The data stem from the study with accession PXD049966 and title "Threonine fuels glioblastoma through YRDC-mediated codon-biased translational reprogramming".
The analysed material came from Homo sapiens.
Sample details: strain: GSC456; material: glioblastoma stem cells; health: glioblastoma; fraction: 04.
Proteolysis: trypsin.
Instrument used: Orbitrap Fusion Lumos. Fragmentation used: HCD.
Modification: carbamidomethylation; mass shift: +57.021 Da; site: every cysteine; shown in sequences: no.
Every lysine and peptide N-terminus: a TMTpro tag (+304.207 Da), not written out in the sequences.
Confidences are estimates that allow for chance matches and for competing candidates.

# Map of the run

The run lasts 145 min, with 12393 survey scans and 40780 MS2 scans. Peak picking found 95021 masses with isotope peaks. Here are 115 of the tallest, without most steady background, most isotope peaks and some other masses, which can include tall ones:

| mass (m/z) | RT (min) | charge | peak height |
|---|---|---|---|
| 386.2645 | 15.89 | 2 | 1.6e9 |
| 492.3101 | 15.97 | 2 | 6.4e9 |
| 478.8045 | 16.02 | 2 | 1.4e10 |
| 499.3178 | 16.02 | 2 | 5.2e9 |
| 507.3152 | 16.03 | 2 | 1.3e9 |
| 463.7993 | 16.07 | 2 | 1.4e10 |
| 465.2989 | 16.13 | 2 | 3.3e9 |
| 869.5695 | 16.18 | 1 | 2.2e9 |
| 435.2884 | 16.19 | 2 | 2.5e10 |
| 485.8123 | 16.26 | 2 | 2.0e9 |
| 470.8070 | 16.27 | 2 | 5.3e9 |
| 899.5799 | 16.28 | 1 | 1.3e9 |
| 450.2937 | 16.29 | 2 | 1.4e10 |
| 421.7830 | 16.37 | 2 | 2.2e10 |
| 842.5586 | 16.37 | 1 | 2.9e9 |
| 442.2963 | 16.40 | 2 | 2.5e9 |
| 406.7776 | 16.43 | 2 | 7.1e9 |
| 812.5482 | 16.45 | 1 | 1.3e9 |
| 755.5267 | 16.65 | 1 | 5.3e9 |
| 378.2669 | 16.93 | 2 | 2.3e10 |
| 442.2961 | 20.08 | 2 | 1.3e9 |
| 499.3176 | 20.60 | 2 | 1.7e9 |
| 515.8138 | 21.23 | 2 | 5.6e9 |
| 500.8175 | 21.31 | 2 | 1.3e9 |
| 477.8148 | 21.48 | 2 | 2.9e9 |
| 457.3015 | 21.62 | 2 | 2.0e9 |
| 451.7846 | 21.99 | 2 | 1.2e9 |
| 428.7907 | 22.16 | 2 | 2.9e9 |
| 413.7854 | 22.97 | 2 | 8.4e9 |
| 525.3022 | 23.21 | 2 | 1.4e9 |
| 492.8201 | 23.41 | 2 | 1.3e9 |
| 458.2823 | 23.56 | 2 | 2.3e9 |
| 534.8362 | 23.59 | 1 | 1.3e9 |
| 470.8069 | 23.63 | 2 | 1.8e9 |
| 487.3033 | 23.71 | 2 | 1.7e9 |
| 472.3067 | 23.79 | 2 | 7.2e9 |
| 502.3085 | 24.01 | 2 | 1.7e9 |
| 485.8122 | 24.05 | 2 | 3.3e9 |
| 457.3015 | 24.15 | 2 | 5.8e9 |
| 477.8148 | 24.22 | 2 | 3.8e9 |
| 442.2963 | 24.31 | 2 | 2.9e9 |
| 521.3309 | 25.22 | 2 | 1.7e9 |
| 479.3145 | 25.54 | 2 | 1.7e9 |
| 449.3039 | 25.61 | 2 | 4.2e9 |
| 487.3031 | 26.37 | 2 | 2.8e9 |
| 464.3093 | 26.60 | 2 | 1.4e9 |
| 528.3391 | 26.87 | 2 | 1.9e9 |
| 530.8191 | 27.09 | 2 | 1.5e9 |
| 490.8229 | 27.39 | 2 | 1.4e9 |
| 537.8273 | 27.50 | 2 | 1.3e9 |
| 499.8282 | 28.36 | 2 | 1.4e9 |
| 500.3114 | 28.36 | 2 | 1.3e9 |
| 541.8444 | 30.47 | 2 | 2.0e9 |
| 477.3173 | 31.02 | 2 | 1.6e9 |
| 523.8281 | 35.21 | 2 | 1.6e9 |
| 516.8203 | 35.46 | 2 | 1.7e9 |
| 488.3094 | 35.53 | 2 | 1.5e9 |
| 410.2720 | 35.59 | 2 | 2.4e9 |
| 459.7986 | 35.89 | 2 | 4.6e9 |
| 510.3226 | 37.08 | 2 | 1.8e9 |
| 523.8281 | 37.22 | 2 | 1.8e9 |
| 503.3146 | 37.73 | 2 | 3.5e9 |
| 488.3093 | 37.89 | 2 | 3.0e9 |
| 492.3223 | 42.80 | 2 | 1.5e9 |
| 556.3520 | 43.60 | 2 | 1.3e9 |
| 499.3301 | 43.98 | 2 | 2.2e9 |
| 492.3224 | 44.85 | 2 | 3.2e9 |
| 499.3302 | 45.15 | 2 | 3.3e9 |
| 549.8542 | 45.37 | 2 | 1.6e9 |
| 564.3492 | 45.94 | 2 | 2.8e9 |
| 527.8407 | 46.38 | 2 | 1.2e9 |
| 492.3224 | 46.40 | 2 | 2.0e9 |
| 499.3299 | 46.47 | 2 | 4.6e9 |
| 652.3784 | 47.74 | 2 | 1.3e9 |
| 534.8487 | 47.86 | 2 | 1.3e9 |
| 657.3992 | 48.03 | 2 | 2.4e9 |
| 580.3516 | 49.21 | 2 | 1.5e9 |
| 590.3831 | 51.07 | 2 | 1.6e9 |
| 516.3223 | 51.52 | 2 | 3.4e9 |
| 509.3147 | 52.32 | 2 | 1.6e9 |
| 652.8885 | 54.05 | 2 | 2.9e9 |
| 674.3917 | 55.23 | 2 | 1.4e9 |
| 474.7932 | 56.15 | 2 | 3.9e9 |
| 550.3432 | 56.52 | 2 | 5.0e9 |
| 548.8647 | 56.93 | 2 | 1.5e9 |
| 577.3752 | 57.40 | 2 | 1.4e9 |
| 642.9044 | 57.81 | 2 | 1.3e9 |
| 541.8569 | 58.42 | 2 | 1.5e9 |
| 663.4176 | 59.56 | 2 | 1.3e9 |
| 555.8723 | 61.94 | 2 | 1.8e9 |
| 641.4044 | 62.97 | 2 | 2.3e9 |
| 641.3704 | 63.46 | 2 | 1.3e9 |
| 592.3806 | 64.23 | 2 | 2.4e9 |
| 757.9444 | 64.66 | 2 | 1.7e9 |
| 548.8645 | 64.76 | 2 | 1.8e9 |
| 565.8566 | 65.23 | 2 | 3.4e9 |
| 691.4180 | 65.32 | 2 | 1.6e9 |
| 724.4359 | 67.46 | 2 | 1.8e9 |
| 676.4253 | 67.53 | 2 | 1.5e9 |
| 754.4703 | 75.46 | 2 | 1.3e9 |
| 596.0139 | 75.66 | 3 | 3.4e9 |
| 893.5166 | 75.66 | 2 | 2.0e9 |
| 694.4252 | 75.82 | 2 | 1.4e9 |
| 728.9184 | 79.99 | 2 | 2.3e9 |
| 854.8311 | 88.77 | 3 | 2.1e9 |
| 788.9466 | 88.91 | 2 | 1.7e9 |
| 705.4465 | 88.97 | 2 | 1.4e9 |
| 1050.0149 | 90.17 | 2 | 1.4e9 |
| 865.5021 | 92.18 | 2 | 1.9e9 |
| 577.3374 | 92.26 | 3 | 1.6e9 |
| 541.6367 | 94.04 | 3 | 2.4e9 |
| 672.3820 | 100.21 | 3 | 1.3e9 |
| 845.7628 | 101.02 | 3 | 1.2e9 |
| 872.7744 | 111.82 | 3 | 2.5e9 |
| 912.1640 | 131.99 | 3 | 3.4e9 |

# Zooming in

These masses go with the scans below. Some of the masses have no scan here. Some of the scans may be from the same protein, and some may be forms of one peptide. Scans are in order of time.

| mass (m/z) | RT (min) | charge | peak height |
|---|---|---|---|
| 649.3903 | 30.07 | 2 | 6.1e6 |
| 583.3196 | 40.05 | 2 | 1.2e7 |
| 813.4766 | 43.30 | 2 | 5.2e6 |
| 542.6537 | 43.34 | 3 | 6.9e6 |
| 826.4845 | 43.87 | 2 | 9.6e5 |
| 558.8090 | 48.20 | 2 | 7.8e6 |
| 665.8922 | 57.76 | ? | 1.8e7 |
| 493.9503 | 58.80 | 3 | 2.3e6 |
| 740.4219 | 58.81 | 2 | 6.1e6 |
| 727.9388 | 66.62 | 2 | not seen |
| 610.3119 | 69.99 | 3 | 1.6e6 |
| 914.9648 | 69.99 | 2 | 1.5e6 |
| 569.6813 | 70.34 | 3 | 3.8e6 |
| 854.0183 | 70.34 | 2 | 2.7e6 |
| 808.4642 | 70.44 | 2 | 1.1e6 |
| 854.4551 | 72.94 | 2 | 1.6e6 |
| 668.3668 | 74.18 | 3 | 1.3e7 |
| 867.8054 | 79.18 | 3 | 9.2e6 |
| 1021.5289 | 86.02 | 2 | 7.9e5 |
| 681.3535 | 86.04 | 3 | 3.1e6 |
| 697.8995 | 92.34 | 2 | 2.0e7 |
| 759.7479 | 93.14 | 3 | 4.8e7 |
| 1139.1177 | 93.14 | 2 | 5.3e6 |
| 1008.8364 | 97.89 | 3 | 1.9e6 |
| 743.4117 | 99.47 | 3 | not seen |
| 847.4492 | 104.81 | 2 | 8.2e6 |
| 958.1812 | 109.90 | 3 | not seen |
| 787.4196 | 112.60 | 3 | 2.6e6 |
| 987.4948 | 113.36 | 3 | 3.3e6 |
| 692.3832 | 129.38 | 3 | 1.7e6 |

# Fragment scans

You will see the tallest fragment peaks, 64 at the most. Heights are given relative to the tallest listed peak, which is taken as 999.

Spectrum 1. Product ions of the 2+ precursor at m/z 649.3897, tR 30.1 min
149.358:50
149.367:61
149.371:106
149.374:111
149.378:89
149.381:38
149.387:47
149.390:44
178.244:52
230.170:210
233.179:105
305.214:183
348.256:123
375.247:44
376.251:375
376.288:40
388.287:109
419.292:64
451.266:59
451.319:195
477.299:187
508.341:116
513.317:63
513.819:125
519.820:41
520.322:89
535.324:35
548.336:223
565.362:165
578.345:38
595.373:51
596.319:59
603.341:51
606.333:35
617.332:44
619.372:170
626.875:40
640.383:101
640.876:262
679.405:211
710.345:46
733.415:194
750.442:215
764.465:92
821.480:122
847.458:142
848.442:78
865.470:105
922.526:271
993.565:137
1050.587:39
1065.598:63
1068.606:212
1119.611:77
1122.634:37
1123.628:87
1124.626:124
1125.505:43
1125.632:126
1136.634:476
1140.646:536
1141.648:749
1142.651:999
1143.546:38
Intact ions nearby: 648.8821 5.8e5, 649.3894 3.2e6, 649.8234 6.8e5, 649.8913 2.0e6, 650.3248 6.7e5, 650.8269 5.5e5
Annotation: y1+ +K = 451.319 | y2+ +N = 565.362 | y3+ +N = 679.405 | y4+ +A = 750.442 | y5+ +A = 821.480 | y6+ +T = 922.526 | b1+ +A = 376.251 | b2+ +T = 477.299 | b3+ +A = 548.336 | b4+ +A = 619.372 | b5+ +N = 733.415 | b6+ +N = 847.458 | a1+ = 348.256 | precursor-H2O++ = 640.383 | precursor-NH3++ = 640.876 | whole tag = 305.214
Peptide: ATAANNK (confidence 99%)
Protein: Pericentriolar material 1 protein (PCM1, Q15154)

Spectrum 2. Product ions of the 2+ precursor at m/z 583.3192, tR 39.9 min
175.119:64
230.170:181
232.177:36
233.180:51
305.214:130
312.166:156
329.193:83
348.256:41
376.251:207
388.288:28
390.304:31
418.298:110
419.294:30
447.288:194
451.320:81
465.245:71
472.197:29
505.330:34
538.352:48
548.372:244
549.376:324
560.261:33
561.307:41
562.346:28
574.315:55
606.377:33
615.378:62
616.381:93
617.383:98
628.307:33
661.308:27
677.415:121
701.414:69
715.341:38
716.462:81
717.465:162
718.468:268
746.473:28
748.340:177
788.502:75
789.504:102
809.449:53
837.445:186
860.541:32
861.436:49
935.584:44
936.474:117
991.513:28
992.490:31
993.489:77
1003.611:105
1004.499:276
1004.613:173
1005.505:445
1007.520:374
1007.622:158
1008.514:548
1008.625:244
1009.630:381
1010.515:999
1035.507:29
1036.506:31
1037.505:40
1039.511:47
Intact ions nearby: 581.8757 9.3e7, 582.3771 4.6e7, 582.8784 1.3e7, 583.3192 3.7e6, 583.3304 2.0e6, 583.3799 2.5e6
Annotation: y1+ +R = 175.119 | y3+ +PG = 329.193 | y5+ +AC = 560.261 | y6+ +T = 661.308 | y7+ +S = 748.340 | b1+ +L = 418.298 | b2+ +S = 505.330 | b3+ +T = 606.377 | b4+ +A = 677.415 | b5+ +C = 837.445 | b7+ +PG = 991.513 | y3-NH3+ = 312.166 | y4-NH3+ = 472.197 | a1+ = 390.304 | a5+ = 809.449 | precursor-H2O++ = 574.315 | whole tag = 305.214
Peptide: LSTACPGR (confidence 90%)
Protein: Exportin-2 (CSE1L, P55060)

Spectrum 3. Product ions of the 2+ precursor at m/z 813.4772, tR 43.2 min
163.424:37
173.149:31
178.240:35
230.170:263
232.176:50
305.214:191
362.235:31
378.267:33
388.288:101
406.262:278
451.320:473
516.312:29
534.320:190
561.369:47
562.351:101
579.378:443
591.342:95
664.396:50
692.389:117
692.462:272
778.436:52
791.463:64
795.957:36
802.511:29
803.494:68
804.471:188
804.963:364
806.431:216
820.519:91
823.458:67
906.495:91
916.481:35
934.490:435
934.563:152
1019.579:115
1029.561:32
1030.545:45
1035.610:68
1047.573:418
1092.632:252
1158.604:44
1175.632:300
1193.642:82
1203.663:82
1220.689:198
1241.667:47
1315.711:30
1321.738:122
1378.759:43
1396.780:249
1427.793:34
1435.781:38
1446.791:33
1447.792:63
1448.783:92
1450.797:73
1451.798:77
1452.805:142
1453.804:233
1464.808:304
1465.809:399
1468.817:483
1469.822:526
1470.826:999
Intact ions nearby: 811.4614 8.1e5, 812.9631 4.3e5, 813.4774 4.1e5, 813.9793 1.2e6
Annotation: y1+ +K = 451.320 | y2+ +Q = 579.378 | y3+ +I = 692.462 | y4+ +Q = 820.519 | y5+ +N = 934.563 | y6+ +T = 1035.610 | y7+ +G = 1092.632 | y8+ +Q = 1220.689 | b1+ +T = 406.262 | b2+ +Q = 534.320 | b3+ +G = 591.342 | b4+ +T = 692.389 | b5+ +N = 806.431 | b6+ +Q = 934.490 | b7+ +I = 1047.573 | b8+ +Q = 1175.632 | y2-H2O+ = 561.369 | y2-NH3+ = 562.351 | y4-H2O+ = 802.511 | y4-NH3+ = 803.494 | y8-NH3+ = 1203.663 | b2-H2O+ = 516.312 | b6-H2O+ = 916.481 | b7-H2O+ = 1029.561 | b7-NH3+ = 1030.545 | b8-NH3+ = 1158.604 | a1+ = 378.267 | a4+ = 664.396 | a5+ = 778.436 | a6+ = 906.495 | a7+ = 1019.579 | precursor-H2O++ = 804.471 | precursor-NH3++ = 804.963 | whole tag = 305.214
Peptide: TQGTNQIQK (confidence 99%)
Protein: SURP and G-patch domain-containing protein 2 (SUGP2, Q8IX01)

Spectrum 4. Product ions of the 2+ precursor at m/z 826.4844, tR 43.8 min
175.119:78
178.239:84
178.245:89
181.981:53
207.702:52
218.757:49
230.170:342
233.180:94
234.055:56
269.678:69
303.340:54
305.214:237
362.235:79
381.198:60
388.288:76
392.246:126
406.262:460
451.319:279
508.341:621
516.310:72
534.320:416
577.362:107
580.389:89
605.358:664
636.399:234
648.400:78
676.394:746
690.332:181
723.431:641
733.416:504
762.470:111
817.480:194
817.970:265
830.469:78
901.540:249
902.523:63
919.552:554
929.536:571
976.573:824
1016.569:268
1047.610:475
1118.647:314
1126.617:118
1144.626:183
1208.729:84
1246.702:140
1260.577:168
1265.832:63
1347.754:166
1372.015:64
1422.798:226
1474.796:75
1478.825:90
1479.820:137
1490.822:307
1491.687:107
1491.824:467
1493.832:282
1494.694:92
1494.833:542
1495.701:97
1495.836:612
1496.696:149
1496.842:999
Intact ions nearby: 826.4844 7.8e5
Annotation: y1+ +K = 451.319 | y2+ +G = 508.341 | y3+ +Q = 636.399 | y4+ +S = 723.431 | y6+ +PV = 919.552 | y7+ +G = 976.573 | y8+ +A = 1047.610 | y9+ +A = 1118.647 | y10+ +Q = 1246.702 | b1+ +T = 406.262 | b2+ +Q = 534.320 | b3+ +A = 605.358 | b4+ +A = 676.394 | b5+ +G = 733.416 | b6+ +P = 830.469 | b7+ +V = 929.536 | b8+ +S = 1016.569 | b9+ +Q = 1144.626 | y6-H2O+ = 901.540 | y6-NH3+ = 902.523 | b2-H2O+ = 516.310 | b9-H2O+ = 1126.617 | a3+ = 577.362 | a4+ = 648.400 | precursor-H2O++ = 817.480 | precursor-NH3++ = 817.970 | whole tag = 305.214
Peptide: TQAAGPVSQGK (confidence 99%)
Protein: Histone acetyltransferase p300 (EP300, Q09472)

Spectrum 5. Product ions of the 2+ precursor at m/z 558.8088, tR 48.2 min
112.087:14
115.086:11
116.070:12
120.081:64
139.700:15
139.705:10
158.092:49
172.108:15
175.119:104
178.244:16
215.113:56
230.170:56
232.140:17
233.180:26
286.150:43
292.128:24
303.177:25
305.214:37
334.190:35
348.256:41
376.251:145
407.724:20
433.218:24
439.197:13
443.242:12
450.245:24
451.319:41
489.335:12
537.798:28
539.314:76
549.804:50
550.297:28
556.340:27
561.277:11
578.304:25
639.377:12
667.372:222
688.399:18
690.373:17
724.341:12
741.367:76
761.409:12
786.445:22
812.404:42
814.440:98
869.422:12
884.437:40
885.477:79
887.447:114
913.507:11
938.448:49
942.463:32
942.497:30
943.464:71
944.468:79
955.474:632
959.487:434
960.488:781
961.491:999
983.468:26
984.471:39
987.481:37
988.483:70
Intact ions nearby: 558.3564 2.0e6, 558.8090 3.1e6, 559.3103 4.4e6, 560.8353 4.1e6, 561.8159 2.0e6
Annotation: y1+ +R = 175.119 | y2+ +G = 232.140 | y3+ +A = 303.177 | y4+ +F = 450.245 | y5+ +Q = 578.304 | y6+ +Y = 741.367 | b1+ +A = 376.251 | b2+ +Y = 539.314 | b3+ +Q = 667.372 | b4+ +F = 814.440 | b5+ +A = 885.477 | b6+ +G = 942.497 | y1-NH3+ = 158.092 | y2-NH3+ = 215.113 | y3-NH3+ = 286.150 | y4-NH3+ = 433.218 | y5-NH3+ = 561.277 | y6-NH3+ = 724.341 | a1+ = 348.256 | a3+ = 639.377 | a4+ = 786.445 | precursor-H2O++ = 549.804 | precursor-NH3++ = 550.297 | int YQF = 439.197 | imm. R-NH3 = 112.087 | imm. F = 120.081 | whole tag = 305.214
Peptide: AYQFAGR (confidence 99%)
Protein: ER membrane protein complex subunit 2 (EMC2, Q15006)

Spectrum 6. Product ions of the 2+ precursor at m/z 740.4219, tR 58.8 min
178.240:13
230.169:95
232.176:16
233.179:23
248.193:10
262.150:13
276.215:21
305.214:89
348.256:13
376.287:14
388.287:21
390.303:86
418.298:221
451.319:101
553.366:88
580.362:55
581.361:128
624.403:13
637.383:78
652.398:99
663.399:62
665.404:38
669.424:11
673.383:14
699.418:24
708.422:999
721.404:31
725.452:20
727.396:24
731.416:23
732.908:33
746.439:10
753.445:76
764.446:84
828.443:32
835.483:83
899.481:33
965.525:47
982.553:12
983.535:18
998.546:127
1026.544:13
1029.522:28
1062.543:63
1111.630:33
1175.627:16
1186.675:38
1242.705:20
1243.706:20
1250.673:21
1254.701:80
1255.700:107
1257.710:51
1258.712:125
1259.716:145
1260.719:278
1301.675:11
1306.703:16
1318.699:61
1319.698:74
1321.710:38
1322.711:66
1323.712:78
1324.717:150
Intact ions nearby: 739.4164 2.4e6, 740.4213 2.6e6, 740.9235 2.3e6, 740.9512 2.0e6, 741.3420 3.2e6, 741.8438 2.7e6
Annotation: y1+ +K = 451.319 | y2+ +E = 580.362 | y3+ +M[Oxidation] = 727.396 | y4+ +T = 828.443 | y5+ +A = 899.481 | y6+ +Y = 1062.543 | b1+ +L = 418.298 | b2+ +Y = 581.361 | b3+ +A = 652.398 | b4+ +T = 753.445 | b6+ +M[Oxidation]E = 1029.522 | y3-CH4SO+ = 663.399 | y4-CH4SO+ = 764.446 | y5-CH4SO+ = 835.483 | y6-CH4SO+ = 998.546 | b6-CH4SO+ = 965.525 | a1+ = 390.303 | a2+ = 553.366 | a3+ = 624.403 | a4+ = 725.452 | precursor-CH4SO++ = 708.422 | precursor-H2O++ = 731.416 | whole tag = 305.214
Peptide: LYATM[Oxidation]EK (confidence 99%)
Protein: Histone acetyltransferase p300 (EP300, Q09472) (or a close relative)

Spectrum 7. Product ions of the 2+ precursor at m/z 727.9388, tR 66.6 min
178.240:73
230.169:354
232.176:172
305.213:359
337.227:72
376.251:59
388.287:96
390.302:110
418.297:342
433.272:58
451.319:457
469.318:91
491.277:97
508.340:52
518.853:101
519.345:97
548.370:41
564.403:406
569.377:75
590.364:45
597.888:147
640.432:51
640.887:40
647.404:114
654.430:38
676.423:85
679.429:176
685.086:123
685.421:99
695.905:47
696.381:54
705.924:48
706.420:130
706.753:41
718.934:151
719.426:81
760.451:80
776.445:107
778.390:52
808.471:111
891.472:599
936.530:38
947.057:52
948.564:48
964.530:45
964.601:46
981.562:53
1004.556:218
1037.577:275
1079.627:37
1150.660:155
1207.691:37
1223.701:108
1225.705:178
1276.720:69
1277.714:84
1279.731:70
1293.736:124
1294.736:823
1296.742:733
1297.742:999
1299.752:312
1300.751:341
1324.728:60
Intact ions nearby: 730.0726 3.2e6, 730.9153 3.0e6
Annotation: y1+ +K = 451.319 | y2+ +I = 564.403 | y3+ +D = 679.429 | y4+ +E = 808.471 | y5+ +Q = 936.530 | y6+ +T = 1037.577 | b1+ +I = 418.297 | b2+ +T = 519.345 | b3+ +Q = 647.404 | b4+ +E = 776.445 | b5+ +D = 891.472 | b6+ +I = 1004.556 | a1+ = 390.302 | precursor-H2O++ = 718.934 | precursor-NH3++ = 719.426 | whole tag = 305.213
Peptide: ITQEDIK (confidence 95%) / LTQEDIK (confidence 5%)
Protein: Ubiquitin carboxyl-terminal hydrolase 47 (USP47, Q96K76) (or a close relative)

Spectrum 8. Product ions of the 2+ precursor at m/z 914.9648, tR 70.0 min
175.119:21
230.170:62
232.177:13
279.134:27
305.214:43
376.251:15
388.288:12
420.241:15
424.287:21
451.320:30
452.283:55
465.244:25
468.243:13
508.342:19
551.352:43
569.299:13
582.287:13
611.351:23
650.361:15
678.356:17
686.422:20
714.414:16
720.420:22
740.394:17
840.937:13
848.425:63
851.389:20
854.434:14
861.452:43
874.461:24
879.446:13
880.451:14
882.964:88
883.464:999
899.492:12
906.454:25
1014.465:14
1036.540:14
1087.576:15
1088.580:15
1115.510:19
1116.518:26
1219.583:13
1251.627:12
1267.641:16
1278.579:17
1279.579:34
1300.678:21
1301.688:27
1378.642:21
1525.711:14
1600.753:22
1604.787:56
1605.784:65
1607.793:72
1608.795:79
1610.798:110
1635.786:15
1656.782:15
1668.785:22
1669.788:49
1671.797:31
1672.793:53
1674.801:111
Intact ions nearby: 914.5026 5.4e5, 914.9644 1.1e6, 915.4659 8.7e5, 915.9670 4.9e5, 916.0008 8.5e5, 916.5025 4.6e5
Annotation: y1+ +K = 451.320 | y2+ +C = 611.351 | y3+ +E = 740.394 | y4+ +N = 854.434 | y5+ +C = 1014.465 | y6+ +T = 1115.510 | y7+ +Y = 1278.579 | b1+ +F = 452.283 | b2+ +V = 551.352 | b3+ +Y = 714.414 | a1+ = 424.287 | a3+ = 686.422 | precursor-NH3++ = 906.454 | whole tag = 305.214 | y6+ iso1 = 1116.518
Peptide: FVYTCNECK (confidence 90%)
Protein: Histone acetyltransferase p300 (EP300, Q09472) (or a close relative)

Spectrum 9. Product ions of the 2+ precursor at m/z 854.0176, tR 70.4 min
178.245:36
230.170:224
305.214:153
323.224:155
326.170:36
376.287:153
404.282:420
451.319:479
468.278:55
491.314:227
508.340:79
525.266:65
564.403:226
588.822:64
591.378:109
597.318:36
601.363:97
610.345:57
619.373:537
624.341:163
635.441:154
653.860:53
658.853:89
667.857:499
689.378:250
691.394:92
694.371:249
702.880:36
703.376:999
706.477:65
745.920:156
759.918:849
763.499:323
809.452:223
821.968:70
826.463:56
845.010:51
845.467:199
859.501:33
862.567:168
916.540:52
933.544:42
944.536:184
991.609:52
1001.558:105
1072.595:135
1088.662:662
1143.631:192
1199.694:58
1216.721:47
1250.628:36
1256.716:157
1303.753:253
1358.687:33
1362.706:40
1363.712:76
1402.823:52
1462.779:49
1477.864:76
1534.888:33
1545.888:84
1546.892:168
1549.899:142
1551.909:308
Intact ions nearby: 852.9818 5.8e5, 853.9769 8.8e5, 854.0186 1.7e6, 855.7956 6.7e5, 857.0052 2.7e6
Annotation: y1+ +K = 451.319 | y2+ +I = 564.403 | y3+ +A = 635.441 | y4+ +A = 706.477 | y5+ +G = 763.499 | y6+ +V = 862.567 | y7+ +E = 991.609 | y8+ +P = 1088.662 | y9+ +Q = 1216.721 | y10+ +S = 1303.753 | b1+ +V = 404.282 | b2+ +S = 491.314 | b3+ +Q = 619.373 | b5+ +PE = 845.467 | b6+ +V = 944.536 | b7+ +G = 1001.558 | b8+ +A = 1072.595 | b9+ +A = 1143.631 | b10+ +I = 1256.716 | y9-NH3+ = 1199.694 | b3-H2O+ = 601.363 | a1+ = 376.287 | a3+ = 591.378 | a6+ = 916.540 | precursor-H2O++ = 845.010 | int PEV = 326.170 | int PEVGAA = 525.266 | whole tag = 305.214
Peptide: VSQPEVGAAIK (confidence 99%)
Protein: Telomeric repeat-binding factor 2-interacting protein 1 (TERF2IP, Q9NYB0)

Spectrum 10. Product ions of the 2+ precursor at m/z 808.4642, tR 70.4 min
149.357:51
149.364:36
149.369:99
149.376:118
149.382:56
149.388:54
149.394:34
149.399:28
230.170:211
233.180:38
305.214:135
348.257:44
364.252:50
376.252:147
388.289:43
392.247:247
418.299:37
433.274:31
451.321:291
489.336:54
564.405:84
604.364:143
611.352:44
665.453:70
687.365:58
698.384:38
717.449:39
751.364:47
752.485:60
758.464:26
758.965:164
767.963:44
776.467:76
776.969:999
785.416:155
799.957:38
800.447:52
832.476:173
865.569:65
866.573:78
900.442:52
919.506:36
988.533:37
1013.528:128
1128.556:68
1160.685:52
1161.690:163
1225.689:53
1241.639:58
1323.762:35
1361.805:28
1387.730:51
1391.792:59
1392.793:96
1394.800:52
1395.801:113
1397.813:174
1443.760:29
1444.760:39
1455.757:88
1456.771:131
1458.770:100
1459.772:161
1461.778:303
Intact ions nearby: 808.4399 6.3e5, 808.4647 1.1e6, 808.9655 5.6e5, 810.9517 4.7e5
Annotation: y1+ +K = 451.321 | y2+ +I = 564.405 | y3+ +T = 665.453 | y4+ +S = 752.485 | y5+ +L = 865.569 | b1+ +S = 392.247 | b4+ +PM[Oxidation]D = 751.364 | y8-CH4SO+ = 1160.685 | b4-CH4SO+ = 687.365 | b5-CH4SO+ = 800.447 | b7-CH4SO+ = 988.533 | a1+ = 364.252 | precursor-CH4SO++ = 776.467 | precursor-NH3++ = 799.957 | whole tag = 305.214
Peptide: SPM[Oxidation]DLSTIK (confidence 90%)
Protein: Histone acetyltransferase p300 (EP300, Q09472)

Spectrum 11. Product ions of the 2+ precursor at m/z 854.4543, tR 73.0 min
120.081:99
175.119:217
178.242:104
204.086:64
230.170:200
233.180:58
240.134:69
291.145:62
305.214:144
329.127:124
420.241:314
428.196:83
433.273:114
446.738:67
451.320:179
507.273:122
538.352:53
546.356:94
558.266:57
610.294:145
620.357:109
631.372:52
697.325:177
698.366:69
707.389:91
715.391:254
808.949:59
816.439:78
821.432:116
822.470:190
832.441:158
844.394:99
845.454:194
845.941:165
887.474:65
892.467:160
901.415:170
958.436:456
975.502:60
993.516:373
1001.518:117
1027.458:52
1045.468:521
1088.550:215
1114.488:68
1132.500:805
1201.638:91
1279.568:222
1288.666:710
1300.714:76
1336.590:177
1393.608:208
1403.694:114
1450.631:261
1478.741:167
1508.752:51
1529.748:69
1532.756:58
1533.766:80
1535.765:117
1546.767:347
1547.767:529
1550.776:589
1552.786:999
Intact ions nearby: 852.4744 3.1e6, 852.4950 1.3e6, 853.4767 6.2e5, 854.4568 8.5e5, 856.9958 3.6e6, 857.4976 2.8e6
Annotation: y1+ +R = 175.119 | y6+ = 715.391 | y7+ +T = 816.439 | y8+ +A = 887.474 | y9+ +N = 1001.518 | y10+ +S = 1088.550 | y11+ +L = 1201.638 | y12+ +S = 1288.666 | b1+ +D = 420.241 | b2+ +S = 507.273 | b3+ +L = 620.357 | b4+ +S = 707.389 | b5+ +N = 821.432 | b6+ +A = 892.467 | b7+ +T = 993.516 | y6-NH3+ = 698.366 | b7-H2O+ = 975.502 | precursor-H2O++ = 845.454 | precursor-NH3++ = 845.941 | int PCA = 329.127 | int PCAV = 428.196 | whole tag = 305.214
Peptide: DSLSNATPCAVLR (confidence 99%)
Protein: Nitric oxide synthase-interacting protein (NOSIP, Q9Y314)

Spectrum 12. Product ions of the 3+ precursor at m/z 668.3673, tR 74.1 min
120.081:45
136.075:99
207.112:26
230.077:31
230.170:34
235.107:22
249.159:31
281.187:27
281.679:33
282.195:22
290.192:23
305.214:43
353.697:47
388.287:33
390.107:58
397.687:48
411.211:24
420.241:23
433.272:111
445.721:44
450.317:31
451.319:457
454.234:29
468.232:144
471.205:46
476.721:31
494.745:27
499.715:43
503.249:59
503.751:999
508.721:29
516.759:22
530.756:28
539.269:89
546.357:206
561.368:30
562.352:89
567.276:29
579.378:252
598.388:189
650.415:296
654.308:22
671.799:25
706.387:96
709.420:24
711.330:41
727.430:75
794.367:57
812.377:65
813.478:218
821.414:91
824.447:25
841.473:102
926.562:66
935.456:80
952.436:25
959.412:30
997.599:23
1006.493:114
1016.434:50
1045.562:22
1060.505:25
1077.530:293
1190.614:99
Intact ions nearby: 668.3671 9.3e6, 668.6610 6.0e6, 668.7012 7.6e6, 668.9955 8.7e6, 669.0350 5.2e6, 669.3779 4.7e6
Annotation: y1+ +K = 451.319 | y2+ +Q = 579.378 | y2++ = 290.192 | y3+ +A = 650.415 | y4+ +Y = 813.478 | y5+ +L = 926.562 | y6+ +A = 997.599 | b1+ +Q = 433.272 | b2+ +I = 546.357 | b3+ +C = 706.387 | b4+ +D = 821.414 | b5+ +N = 935.456 | b6+ +A = 1006.493 | b7+ +A = 1077.530 | b8+ +L = 1190.614 | y2-H2O+ = 561.368 | y2-NH3+ = 562.352 | y2-NH3++ = 281.679 | b7-NH3+ = 1060.505 | int YA-CO = 207.112 | int DN = 230.077 | int YA = 235.107 | int CDN = 390.107 | imm. Y = 136.075 | whole tag = 305.214
Peptide: QICDNAALYAQK (confidence 99%)
Protein: Exportin-2 (CSE1L, P55060)

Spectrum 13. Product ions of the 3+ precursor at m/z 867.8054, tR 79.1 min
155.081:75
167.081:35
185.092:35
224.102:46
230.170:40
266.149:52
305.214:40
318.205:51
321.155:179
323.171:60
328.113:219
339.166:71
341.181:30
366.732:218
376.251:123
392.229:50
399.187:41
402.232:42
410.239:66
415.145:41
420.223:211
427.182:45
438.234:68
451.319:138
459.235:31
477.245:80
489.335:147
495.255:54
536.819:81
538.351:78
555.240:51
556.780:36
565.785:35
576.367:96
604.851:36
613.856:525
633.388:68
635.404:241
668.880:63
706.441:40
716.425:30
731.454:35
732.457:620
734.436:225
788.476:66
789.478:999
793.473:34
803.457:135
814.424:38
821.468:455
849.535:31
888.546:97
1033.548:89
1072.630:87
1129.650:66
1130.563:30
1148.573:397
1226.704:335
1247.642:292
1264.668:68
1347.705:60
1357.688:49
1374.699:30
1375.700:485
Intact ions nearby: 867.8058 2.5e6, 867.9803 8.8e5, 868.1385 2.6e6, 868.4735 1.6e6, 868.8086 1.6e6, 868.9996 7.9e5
Annotation: y1+ +K = 451.319 | y2+ +S = 538.351 | y3+ +P = 635.404 | y3++ = 318.205 | y4+ +P = 732.457 | y4++ = 366.732 | y5+ +G = 789.478 | y6+ +V = 888.546 | y8+ +PS = 1072.630 | y8++ = 536.819 | y9+ +G = 1129.650 | y10+ +P = 1226.704 | y10++ = 613.856 | b1+ +A = 376.251 | b2+ +L = 489.335 | b3+ +S = 576.367 | b4+ +G = 633.388 | b5+ +T = 734.436 | b6+ +S = 821.468 | b8+ +PD = 1033.548 | b9+ +D = 1148.573 | b10+ +V = 1247.642 | b11+ +Q = 1375.700 | y10-H2O++ = 604.851 | y11-H2O++ = 668.880 | b5-H2O+ = 716.425 | b6-H2O+ = 803.457 | b9-H2O+ = 1130.563 | b11-H2O+ = 1357.688 | a5+ = 706.441 | a6+ = 793.473 | a11+ = 1347.705 | int PG = 155.081 | int SP-H2O = 167.081 | int SP = 185.092 | int PDD = 328.113 | int PGPS = 339.166 | int GPSV = 341.181 | int SPDD = 415.145 | int PDDV = 427.182 | int PGPSV = 438.234 | int PGPSVG = 495.255 | int PDDVQ = 555.240 | whole tag = 305.214
Peptide: ALSGTSPDDVQPGPSVGPPSK (confidence 99%)
Protein: Nitric oxide synthase-interacting protein (NOSIP, Q9Y314)

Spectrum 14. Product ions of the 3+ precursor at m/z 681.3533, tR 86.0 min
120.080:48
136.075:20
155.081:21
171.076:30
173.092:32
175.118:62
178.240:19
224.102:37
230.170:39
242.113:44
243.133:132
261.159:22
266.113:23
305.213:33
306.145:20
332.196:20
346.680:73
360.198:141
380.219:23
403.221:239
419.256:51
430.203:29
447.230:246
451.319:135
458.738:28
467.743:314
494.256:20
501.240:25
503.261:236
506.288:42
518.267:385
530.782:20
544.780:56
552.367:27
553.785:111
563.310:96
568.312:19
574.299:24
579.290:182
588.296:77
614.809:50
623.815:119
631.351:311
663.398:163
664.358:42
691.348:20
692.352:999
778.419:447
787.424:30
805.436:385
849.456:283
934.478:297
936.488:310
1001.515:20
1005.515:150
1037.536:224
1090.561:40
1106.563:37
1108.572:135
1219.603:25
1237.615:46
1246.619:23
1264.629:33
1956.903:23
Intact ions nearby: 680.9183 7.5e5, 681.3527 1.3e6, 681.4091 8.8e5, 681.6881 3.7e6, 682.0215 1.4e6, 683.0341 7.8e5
Annotation: y1+ +R = 175.118 | y3+ +GQ = 360.198 | y4+ +S = 447.230 | y5+ +A = 518.267 | y6+ +L = 631.351 | y7+ +F = 778.419 | y8+ +A = 849.456 | y9+ +S = 936.488 | y10+ +T = 1037.536 | y11+ +A = 1108.572 | y12+ +E = 1237.615 | b1+ +N = 419.256 | b2+ +S = 506.288 | b3+ +G = 563.310 | b4+ +E = 692.352 | b5+ +L = 805.436 | b6+ +E = 934.478 | b7+ +A = 1005.515 | b8+ +T = 1106.563 | b10+ +SA = 1264.629 | y4-NH3+ = 430.203 | y5-NH3+ = 501.240 | y11-H2O+ = 1090.561 | y12-H2O+ = 1219.603 | b5-H2O+ = 787.424 | b10-H2O+ = 1246.619 | a4+ = 664.358 | int AT-H2O = 155.081 | int AT = 173.092 | int EL = 243.133 | int FL = 261.159 | int SAF = 306.145 | int AFL = 332.196 | imm. F = 120.080 | whole tag = 305.213
Peptide: NSGELEATSAFLASGQR (confidence 99%)
Protein: Telomeric repeat-binding factor 2-interacting protein 1 (TERF2IP, Q9NYB0)

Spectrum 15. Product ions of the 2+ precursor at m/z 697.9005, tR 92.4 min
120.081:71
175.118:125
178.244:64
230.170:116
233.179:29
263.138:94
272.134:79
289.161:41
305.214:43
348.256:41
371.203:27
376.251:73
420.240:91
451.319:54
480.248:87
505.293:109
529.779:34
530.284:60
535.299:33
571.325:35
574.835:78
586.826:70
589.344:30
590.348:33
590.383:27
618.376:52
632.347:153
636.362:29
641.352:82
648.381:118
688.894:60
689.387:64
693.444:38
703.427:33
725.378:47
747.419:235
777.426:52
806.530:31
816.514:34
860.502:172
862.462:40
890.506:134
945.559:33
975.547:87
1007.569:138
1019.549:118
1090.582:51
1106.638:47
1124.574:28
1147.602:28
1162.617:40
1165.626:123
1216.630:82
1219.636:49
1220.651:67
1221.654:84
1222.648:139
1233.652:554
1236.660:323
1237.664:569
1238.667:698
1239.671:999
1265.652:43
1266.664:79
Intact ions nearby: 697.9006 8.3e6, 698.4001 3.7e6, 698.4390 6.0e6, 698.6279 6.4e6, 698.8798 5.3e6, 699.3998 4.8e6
Annotation: y1+ +R = 175.118 | y2+ +N = 289.161 | y4+ +FV = 535.299 | y5+ +L = 648.381 | y6+ +E = 777.426 | y7+ +I = 890.506 | y8+ +E = 1019.549 | b1+ +A = 376.251 | b2+ +E = 505.293 | b3+ +I = 618.376 | b4+ +E = 747.419 | b5+ +L = 860.502 | b6+ +F = 1007.569 | b7+ +V = 1106.638 | y2-NH3+ = 272.134 | y3-NH3+ = 371.203 | a1+ = 348.256 | a3+ = 590.383 | precursor-H2O++ = 688.894 | precursor-NH3++ = 689.387 | imm. F = 120.081 | whole tag = 305.214
Peptide: AEIELFVNR (confidence 99%)
Protein: Transmembrane 9 superfamily member 2 (TM9SF2, Q99805)

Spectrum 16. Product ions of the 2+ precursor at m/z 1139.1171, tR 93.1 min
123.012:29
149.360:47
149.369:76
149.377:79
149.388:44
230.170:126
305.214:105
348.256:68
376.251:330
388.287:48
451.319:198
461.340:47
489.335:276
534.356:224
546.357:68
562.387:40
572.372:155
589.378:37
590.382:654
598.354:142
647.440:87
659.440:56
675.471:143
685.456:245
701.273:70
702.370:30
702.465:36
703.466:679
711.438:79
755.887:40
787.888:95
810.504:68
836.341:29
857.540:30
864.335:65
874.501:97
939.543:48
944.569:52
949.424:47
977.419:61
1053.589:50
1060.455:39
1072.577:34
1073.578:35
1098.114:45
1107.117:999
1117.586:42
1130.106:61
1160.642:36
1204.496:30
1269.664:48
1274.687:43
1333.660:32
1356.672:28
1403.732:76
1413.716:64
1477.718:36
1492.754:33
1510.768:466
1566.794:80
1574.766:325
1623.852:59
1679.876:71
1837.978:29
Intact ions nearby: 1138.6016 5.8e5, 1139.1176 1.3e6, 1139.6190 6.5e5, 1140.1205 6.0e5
Annotation: y1+ +K = 451.319 | y2+ +M[Oxidation] = 598.354 | y3+ +I = 711.438 | y4+ +Y = 874.501 | y6+ +NE = 1117.586 | y8+ +SE = 1333.660 | y10+ +GS = 1477.718 | y11+ +P = 1574.766 | y11++ = 787.888 | b1+ +A = 376.251 | b2+ +L = 489.335 | b3+ +T = 590.382 | b4+ +L = 703.466 | b6+ +PG = 857.540 | b7+ +S = 944.569 | b9+ +SE = 1160.642 | b10+ +N = 1274.687 | b11+ +E = 1403.732 | b12+ +Y = 1566.794 | b13+ +I = 1679.876 | y2-CH4SO+ = 534.356 | y3-CH4SO+ = 647.440 | y4-CH4SO+ = 810.504 | y5-CH4SO+ = 939.543 | y6-CH4SO+ = 1053.589 | y8-CH4SO+ = 1269.664 | y10-CH4SO+ = 1413.716 | y11-CH4SO+ = 1510.768 | y11-CH4SO++ = 755.887 | y12-CH4SO+ = 1623.852 | y14-CH4SO+ = 1837.978 | b3-H2O+ = 572.372 | b4-H2O+ = 685.456 | a1+ = 348.256 | a2+ = 461.340 | a3+ = 562.387 | a4+ = 675.471 | precursor-CH4SO++ = 1107.117 | precursor-H2O++ = 1130.106 | whole tag = 305.214
Peptide: ALTLPGSSENEYIM[Oxidation]K (confidence 99%)
Protein: Exportin-2 (CSE1L, P55060)

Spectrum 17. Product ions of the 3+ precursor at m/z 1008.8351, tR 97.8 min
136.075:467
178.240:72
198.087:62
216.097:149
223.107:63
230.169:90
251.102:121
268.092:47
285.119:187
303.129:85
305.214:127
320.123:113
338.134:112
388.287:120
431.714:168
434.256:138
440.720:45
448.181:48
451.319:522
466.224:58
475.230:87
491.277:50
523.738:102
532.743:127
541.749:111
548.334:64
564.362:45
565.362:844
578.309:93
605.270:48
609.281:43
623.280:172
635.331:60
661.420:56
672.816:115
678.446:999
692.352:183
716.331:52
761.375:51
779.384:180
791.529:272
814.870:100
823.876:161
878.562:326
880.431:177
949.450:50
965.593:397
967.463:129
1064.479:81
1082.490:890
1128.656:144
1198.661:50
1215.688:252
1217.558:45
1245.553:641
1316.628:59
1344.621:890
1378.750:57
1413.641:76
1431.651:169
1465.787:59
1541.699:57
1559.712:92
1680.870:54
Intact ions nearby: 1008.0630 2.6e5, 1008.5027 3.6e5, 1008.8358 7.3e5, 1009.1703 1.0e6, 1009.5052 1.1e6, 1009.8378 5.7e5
Annotation: y1+ +K = 451.319 | y2+ +N = 565.362 | y3+ +L = 678.446 | y4+ +I = 791.529 | y5+ +S = 878.562 | y6+ +S = 965.593 | y7+ +Y = 1128.656 | y8+ +S = 1215.688 | y9+ +Y = 1378.750 | y10+ +S = 1465.787 | y12+ +SQ = 1680.870 | b1+ +E = 434.256 | b2+ +G = 491.277 | b3+ +S = 578.309 | b4+ +G = 635.331 | b5+ +G = 692.352 | b6+ +S = 779.384 | b7+ +T = 880.431 | b8+ +S = 967.463 | b9+ +D = 1082.490 | b10+ +Y = 1245.553 | b11+ +V = 1344.621 | b12+ +S = 1431.651 | b13+ +Q = 1559.712 | y2-NH3+ = 548.334 | y3-NH3+ = 661.420 | y8-NH3+ = 1198.661 | b6-H2O+ = 761.375 | b8-H2O+ = 949.450 | b9-H2O+ = 1064.479 | b12-H2O+ = 1413.641 | b13-H2O+ = 1541.699 | a10+ = 1217.558 | a11+ = 1316.628 | int SQ-H2O = 198.087 | int SQ = 216.097 | int SY-CO = 223.107 | int SY = 251.102 | int SQS-H2O = 285.119 | int SQS = 303.129 | int SYS-H2O = 320.123 | int SYS = 338.134 | imm. Y = 136.075 | whole tag = 305.214
Peptide: EGSGGSTSDYVSQSYSYSSILNK (confidence 99%)
Protein: Ubiquitin carboxyl-terminal hydrolase 47 (USP47, Q96K76)

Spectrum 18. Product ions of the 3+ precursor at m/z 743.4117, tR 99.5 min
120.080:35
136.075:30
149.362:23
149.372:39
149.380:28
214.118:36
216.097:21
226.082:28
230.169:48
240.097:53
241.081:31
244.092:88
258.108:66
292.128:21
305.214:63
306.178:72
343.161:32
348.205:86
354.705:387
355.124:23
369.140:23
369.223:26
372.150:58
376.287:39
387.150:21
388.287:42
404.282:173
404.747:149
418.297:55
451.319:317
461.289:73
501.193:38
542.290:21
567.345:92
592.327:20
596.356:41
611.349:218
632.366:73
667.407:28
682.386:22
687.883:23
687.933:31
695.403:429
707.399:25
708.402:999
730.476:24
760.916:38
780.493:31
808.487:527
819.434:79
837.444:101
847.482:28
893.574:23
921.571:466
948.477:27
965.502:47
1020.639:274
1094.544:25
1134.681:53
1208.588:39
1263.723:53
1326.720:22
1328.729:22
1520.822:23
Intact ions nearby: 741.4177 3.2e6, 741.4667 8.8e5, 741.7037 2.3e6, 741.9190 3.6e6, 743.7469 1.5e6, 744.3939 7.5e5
Annotation: y1+ +K = 451.319 | y2+ +C = 611.349 | y2++ = 306.178 | y3+ +P = 708.402 | y3++ = 354.705 | y4+ +E = 837.444 | y5+ +Q = 965.502 | y6+ +E = 1094.544 | y7+ +N = 1208.588 | b1+ +V = 404.282 | b2+ +Y = 567.345 | b3+ +Q = 695.403 | b4+ +L = 808.487 | b5+ +L = 921.571 | b6+ +V = 1020.639 | b7+ +N = 1134.681 | b8+ +E = 1263.723 | b10+ +QE = 1520.822 | y4-H2O+ = 819.434 | y5-NH3+ = 948.477 | a1+ = 376.287 | a3+ = 667.407 | a4+ = 780.493 | a5+ = 893.574 | int VN = 214.118 | int NE-CO = 216.097 | int NE-H2O = 226.082 | int EQ-H2O = 240.097 | int NE = 244.092 | int EQ = 258.108 | int YQ = 292.128 | int VNE = 343.161 | int EQE-H2O = 369.140 | int NEQ = 372.150 | int EQE = 387.150 | int NEQE = 501.193 | imm. Y = 136.075 | whole tag = 305.214
Peptide: VYQLLVNEQEPCK (confidence 99%)
Protein: Ubiquitin carboxyl-terminal hydrolase 47 (USP47, Q96K76)

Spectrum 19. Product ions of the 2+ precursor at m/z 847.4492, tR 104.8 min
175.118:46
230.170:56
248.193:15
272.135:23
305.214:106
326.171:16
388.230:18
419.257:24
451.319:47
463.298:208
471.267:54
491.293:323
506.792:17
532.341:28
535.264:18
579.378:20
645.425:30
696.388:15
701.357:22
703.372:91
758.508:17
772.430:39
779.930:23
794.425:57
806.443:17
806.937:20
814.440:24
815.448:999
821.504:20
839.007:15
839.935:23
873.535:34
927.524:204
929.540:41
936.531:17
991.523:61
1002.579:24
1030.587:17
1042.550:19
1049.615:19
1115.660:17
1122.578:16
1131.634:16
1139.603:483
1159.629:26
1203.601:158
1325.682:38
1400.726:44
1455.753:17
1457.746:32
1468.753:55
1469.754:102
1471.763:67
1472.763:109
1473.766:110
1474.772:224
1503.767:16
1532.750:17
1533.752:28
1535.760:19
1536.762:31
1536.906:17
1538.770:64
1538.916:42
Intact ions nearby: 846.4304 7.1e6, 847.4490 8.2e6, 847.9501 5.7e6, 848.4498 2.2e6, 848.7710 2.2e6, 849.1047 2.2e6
Annotation: y1+ +R = 175.118 | y3+ +VN = 388.230 | y4+ +M[Oxidation] = 535.264 | y8+ = 991.523 | y10+ +PD = 1203.601 | b1+ +W = 491.293 | b3+ +PD = 703.372 | b5+ +LL = 929.540 | b6+ +T = 1030.587 | b7+ +E = 1159.629 | y2-NH3+ = 272.135 | y4-CH4SO+ = 471.267 | y6-CH4SO+ = 701.357 | y7-CH4SO+ = 814.440 | y8-CH4SO+ = 927.524 | y9-CH4SO+ = 1042.550 | y10-CH4SO+ = 1139.603 | a1+ = 463.298 | a7+ = 1131.634 | precursor-CH4SO++ = 815.448 | int PDL = 326.171 | whole tag = 305.214
Peptide: WPDLLTEM[Oxidation]VNR (confidence 99%)
Protein: Exportin-2 (CSE1L, P55060)

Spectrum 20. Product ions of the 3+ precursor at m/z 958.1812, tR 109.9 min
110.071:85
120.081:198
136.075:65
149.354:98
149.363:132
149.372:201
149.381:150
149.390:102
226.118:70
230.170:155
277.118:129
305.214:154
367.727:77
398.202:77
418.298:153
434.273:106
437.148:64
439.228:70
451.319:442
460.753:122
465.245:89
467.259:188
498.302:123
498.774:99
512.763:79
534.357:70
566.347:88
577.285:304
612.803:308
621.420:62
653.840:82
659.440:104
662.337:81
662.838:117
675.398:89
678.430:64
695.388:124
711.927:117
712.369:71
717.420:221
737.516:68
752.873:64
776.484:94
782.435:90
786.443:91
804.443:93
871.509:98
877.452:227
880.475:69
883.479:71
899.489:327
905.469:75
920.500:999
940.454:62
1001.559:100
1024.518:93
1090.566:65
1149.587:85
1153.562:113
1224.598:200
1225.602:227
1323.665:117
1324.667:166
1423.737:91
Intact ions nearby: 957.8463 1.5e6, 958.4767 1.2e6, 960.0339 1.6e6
Annotation: -
Peptide: no peptide assigned

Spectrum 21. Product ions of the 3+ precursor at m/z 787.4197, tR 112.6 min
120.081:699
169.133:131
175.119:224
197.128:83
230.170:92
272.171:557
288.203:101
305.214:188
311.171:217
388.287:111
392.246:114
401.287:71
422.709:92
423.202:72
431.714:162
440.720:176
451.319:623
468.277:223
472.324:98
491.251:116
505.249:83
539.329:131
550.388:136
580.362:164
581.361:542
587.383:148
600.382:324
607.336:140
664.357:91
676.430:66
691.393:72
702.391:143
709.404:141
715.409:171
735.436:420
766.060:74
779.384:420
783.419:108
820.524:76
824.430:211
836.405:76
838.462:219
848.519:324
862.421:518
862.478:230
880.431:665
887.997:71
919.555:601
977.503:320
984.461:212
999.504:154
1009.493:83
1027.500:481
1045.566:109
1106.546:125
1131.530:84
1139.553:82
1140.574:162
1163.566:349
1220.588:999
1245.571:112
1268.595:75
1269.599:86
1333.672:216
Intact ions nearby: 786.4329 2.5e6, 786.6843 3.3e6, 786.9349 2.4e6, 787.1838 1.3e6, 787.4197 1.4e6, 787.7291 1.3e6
Annotation: y1+ +K = 451.319 | y2+ +E = 580.362 | y3+ +E = 709.404 | y4+ +D = 824.430 | y5+ +C = 984.461 | y6+ +F = 1131.530 | y7+ +N = 1245.571 | b1+ +Y = 468.277 | b2+ +L = 581.361 | b4+ +PG = 735.436 | b5+ +L = 848.519 | b6+ +A = 919.555 | y3-H2O+ = 691.393 | a5+ = 820.524 | int PVN = 311.171 | imm. F = 120.081 | whole tag = 305.214
Peptide: YLPGLAPVNFCDEEK (confidence 99%)
Protein: Transmembrane 9 superfamily member 2 (TM9SF2, Q99805)

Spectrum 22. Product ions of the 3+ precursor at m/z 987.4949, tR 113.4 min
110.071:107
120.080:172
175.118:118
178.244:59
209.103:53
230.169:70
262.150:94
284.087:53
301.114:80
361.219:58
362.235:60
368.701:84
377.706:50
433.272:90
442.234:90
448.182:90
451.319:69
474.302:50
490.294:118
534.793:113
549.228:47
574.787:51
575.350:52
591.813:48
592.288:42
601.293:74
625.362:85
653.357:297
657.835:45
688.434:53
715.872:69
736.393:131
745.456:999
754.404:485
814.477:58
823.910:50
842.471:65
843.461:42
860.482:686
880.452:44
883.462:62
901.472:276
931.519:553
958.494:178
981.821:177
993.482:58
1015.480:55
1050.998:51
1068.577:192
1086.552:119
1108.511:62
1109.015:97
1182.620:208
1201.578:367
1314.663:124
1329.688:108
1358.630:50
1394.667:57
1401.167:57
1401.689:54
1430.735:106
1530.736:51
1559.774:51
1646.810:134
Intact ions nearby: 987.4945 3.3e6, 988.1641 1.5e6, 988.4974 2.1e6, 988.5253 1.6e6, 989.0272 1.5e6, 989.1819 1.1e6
Annotation: y1+ +R = 175.118 | y2+ +S = 262.150 | y3+ +V = 361.219 | y4+ +L = 474.302 | y5+ +T = 575.350 | y6+ +L = 688.434 | y7+ +G = 745.456 | y8+ +N[Deamidated] = 860.482 | y9+ +A = 931.519 | y10+ +H = 1068.577 | y10++ = 534.793 | y11+ +N = 1182.620 | y11++ = 591.813 | y12+ +F = 1329.688 | y13+ +T = 1430.735 | y13++ = 715.872 | y14+ +E = 1559.774 | y15+ +S = 1646.810 | y15++ = 823.910 | y16++ +I = 880.452 | b1+ +G = 362.235 | b2+ +A = 433.272 | b3+ +G = 490.294 | b4+ +Y = 653.357 | b5+ +T = 754.404 | b6+ +F = 901.472 | b7+ +G = 958.494 | b8+ +Q = 1086.552 | b9+ +D = 1201.578 | b10+ +I = 1314.663 | b11+ +S = 1401.689 | b12+ +E = 1530.736 | b16++ = 1015.480 | b17++ +A = 1050.998 | b18++ +N[Deamidated] = 1108.511 | y8-H2O+ = 842.471 | y8-NH3+ = 843.461 | y18-NH3++ = 993.482 | b5-H2O+ = 736.393 | b6-H2O+ = 883.462 | a4+ = 625.362 | precursor-NH3+++ = 981.821 | int HA = 209.103 | int GQD = 301.114 | int FGQD = 448.182 | imm. H = 110.071 | imm. F = 120.080 | b18++ iso1 = 1109.015
Peptide: GAGYTFGQDISETFNHAN[Deamidated]GLTLVSR (confidence 99%)
Protein: Serine/threonine-protein phosphatase 2A catalytic subunit alpha isoform (PPP2CA, P67775) (or a close relative)

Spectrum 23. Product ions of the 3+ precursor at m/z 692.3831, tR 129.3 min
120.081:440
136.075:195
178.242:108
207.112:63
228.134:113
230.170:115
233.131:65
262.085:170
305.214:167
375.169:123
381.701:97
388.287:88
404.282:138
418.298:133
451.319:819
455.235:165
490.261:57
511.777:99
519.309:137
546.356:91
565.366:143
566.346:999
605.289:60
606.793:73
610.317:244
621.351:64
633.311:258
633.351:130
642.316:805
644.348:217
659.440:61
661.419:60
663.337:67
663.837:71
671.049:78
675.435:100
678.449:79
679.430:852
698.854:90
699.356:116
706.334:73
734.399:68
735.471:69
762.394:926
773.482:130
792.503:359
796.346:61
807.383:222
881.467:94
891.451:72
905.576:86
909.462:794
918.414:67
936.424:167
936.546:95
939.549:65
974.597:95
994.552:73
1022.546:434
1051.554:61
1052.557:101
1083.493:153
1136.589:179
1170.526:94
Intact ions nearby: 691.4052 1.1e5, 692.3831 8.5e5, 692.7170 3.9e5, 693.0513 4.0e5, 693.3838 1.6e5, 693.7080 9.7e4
Annotation: y1+ +K = 451.319 | y2+ +D = 566.346 | y3+ +L = 679.430 | y5+ +M[Oxidation]L = 939.549 | b1+ +V = 404.282 | b2+ +D = 519.309 | b3+ +N = 633.351 | b4+ +E = 762.394 | b5+ +F = 909.462 | b6+ +L = 1022.546 | b7+ +N = 1136.589 | y3-H2O+ = 661.419 | b5-H2O+ = 891.451 | a4+ = 734.399 | a5+ = 881.467 | a6+ = 994.552 | precursor-CH4SO+++ = 671.049 | int LN = 228.134 | int NM[Oxidation] = 262.085 | int LNM[Oxidation] = 375.169 | imm. F = 120.081 | whole tag = 305.214
Peptide: VDNEFLNM[Oxidation]LLDK (confidence 99%)
Protein: SURP and G-patch domain-containing protein 2 (SUGP2, Q8IX01)
Probable second peptide in the scan: LFIGGLSFETTDDSLR [z=3] - y4+ = 490.261 | b2+ = 565.366 | y5+ = 605.289 | b3+ = 678.449 | y6+ = 706.334 | b4+ = 735.471 | y7+ = 807.383 | b6+ = 905.576 | y8+ = 936.424 | y9+ = 1083.493 | y10+ = 1170.526

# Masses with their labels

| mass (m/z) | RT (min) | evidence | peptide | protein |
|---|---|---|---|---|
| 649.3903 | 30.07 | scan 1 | ATAANNK | PCM1 |
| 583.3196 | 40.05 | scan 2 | LSTACPGR | CSE1L |
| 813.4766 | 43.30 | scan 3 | TQGTNQIQK | SUGP2 |
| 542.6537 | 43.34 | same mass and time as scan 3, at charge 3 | TQGTNQIQK | SUGP2 |
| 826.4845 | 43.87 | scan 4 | TQAAGPVSQGK | EP300 |
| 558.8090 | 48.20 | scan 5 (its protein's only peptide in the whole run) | AYQFAGR | EMC2 (rests on one peptide) |
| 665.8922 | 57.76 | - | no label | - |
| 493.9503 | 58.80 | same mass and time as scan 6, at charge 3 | LYATM[Oxidation]EK | EP300 (or a close relative) |
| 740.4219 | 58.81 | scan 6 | LYATM[Oxidation]EK | EP300 (or a close relative) |
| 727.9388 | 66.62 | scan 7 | ITQEDIK | USP47 (or a close relative) |
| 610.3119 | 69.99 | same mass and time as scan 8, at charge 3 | FVYTCNECK | EP300 (or a close relative) |
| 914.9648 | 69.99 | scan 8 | FVYTCNECK | EP300 (or a close relative) |
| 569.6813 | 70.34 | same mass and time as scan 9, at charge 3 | VSQPEVGAAIK | TERF2IP |
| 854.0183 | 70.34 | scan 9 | VSQPEVGAAIK | TERF2IP |
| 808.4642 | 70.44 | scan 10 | SPM[Oxidation]DLSTIK | EP300 |
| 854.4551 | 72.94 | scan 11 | DSLSNATPCAVLR | NOSIP |
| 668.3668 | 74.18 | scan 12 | QICDNAALYAQK | CSE1L |
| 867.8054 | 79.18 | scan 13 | ALSGTSPDDVQPGPSVGPPSK | NOSIP |
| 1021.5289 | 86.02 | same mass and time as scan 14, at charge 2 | NSGELEATSAFLASGQR | TERF2IP |
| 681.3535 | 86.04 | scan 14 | NSGELEATSAFLASGQR | TERF2IP |
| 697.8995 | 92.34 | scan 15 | AEIELFVNR | TM9SF2 |
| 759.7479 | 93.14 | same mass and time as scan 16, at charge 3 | ALTLPGSSENEYIM[Oxidation]K | CSE1L |
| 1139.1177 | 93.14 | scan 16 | ALTLPGSSENEYIM[Oxidation]K | CSE1L |
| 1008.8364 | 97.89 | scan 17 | EGSGGSTSDYVSQSYSYSSILNK | USP47 |
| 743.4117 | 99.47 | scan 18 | VYQLLVNEQEPCK | USP47 |
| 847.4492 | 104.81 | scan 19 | WPDLLTEM[Oxidation]VNR | CSE1L |
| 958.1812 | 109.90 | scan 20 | no label | - |
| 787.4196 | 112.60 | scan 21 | YLPGLAPVNFCDEEK | TM9SF2 |
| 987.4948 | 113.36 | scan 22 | GAGYTFGQDISETFNHAN[Deamidated]GLTLVSR | PPP2CA (or a close relative) |
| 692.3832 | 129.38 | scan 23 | VDNEFLNM[Oxidation]LLDK | SUGP2 |

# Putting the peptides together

- Scans 2, 12, 16 and 19: 4 peptides of Exportin-2 (CSE1L, P55060). These scans cover residues 127-137, 270-281, 560-574 and 935-942 of its 971 residues.
- Scans 3 and 23: 2 peptides of SURP and G-patch domain-containing protein 2 (SUGP2, Q8IX01). These scans cover residues 265-273 and 398-409 of its 1082 residues.
- Scans 4, 6, 8 and 10: 4 peptides of Histone acetyltransferase p300 (EP300, Q09472). These scans cover residues 1095-1103, 1584-1590, 1666-1674 and 1890-1900 of its 2414 residues. 2 of the peptides could also come from a close relative.
- Scans 7, 17 and 18: 3 peptides of Ubiquitin carboxyl-terminal hydrolase 47 (USP47, Q96K76). These scans cover residues 160-182, 527-533 and 1127-1139 of its 1375 residues. 1 of the peptides could also come from a close relative.
- Scans 9 and 14: 2 peptides of Telomeric repeat-binding factor 2-interacting protein 1 (TERF2IP, Q9NYB0). These scans cover residues 306-316 and 339-355 of its 399 residues.
- Scans 11 and 13: 2 peptides of Nitric oxide synthase-interacting protein (NOSIP, Q9Y314). These scans cover residues 133-153 and 228-240 of its 301 residues.
- Scans 15 and 21: 2 peptides of Transmembrane 9 superfamily member 2 (TM9SF2, Q99805). These scans cover residues 37-51 and 58-66 of its 663 residues.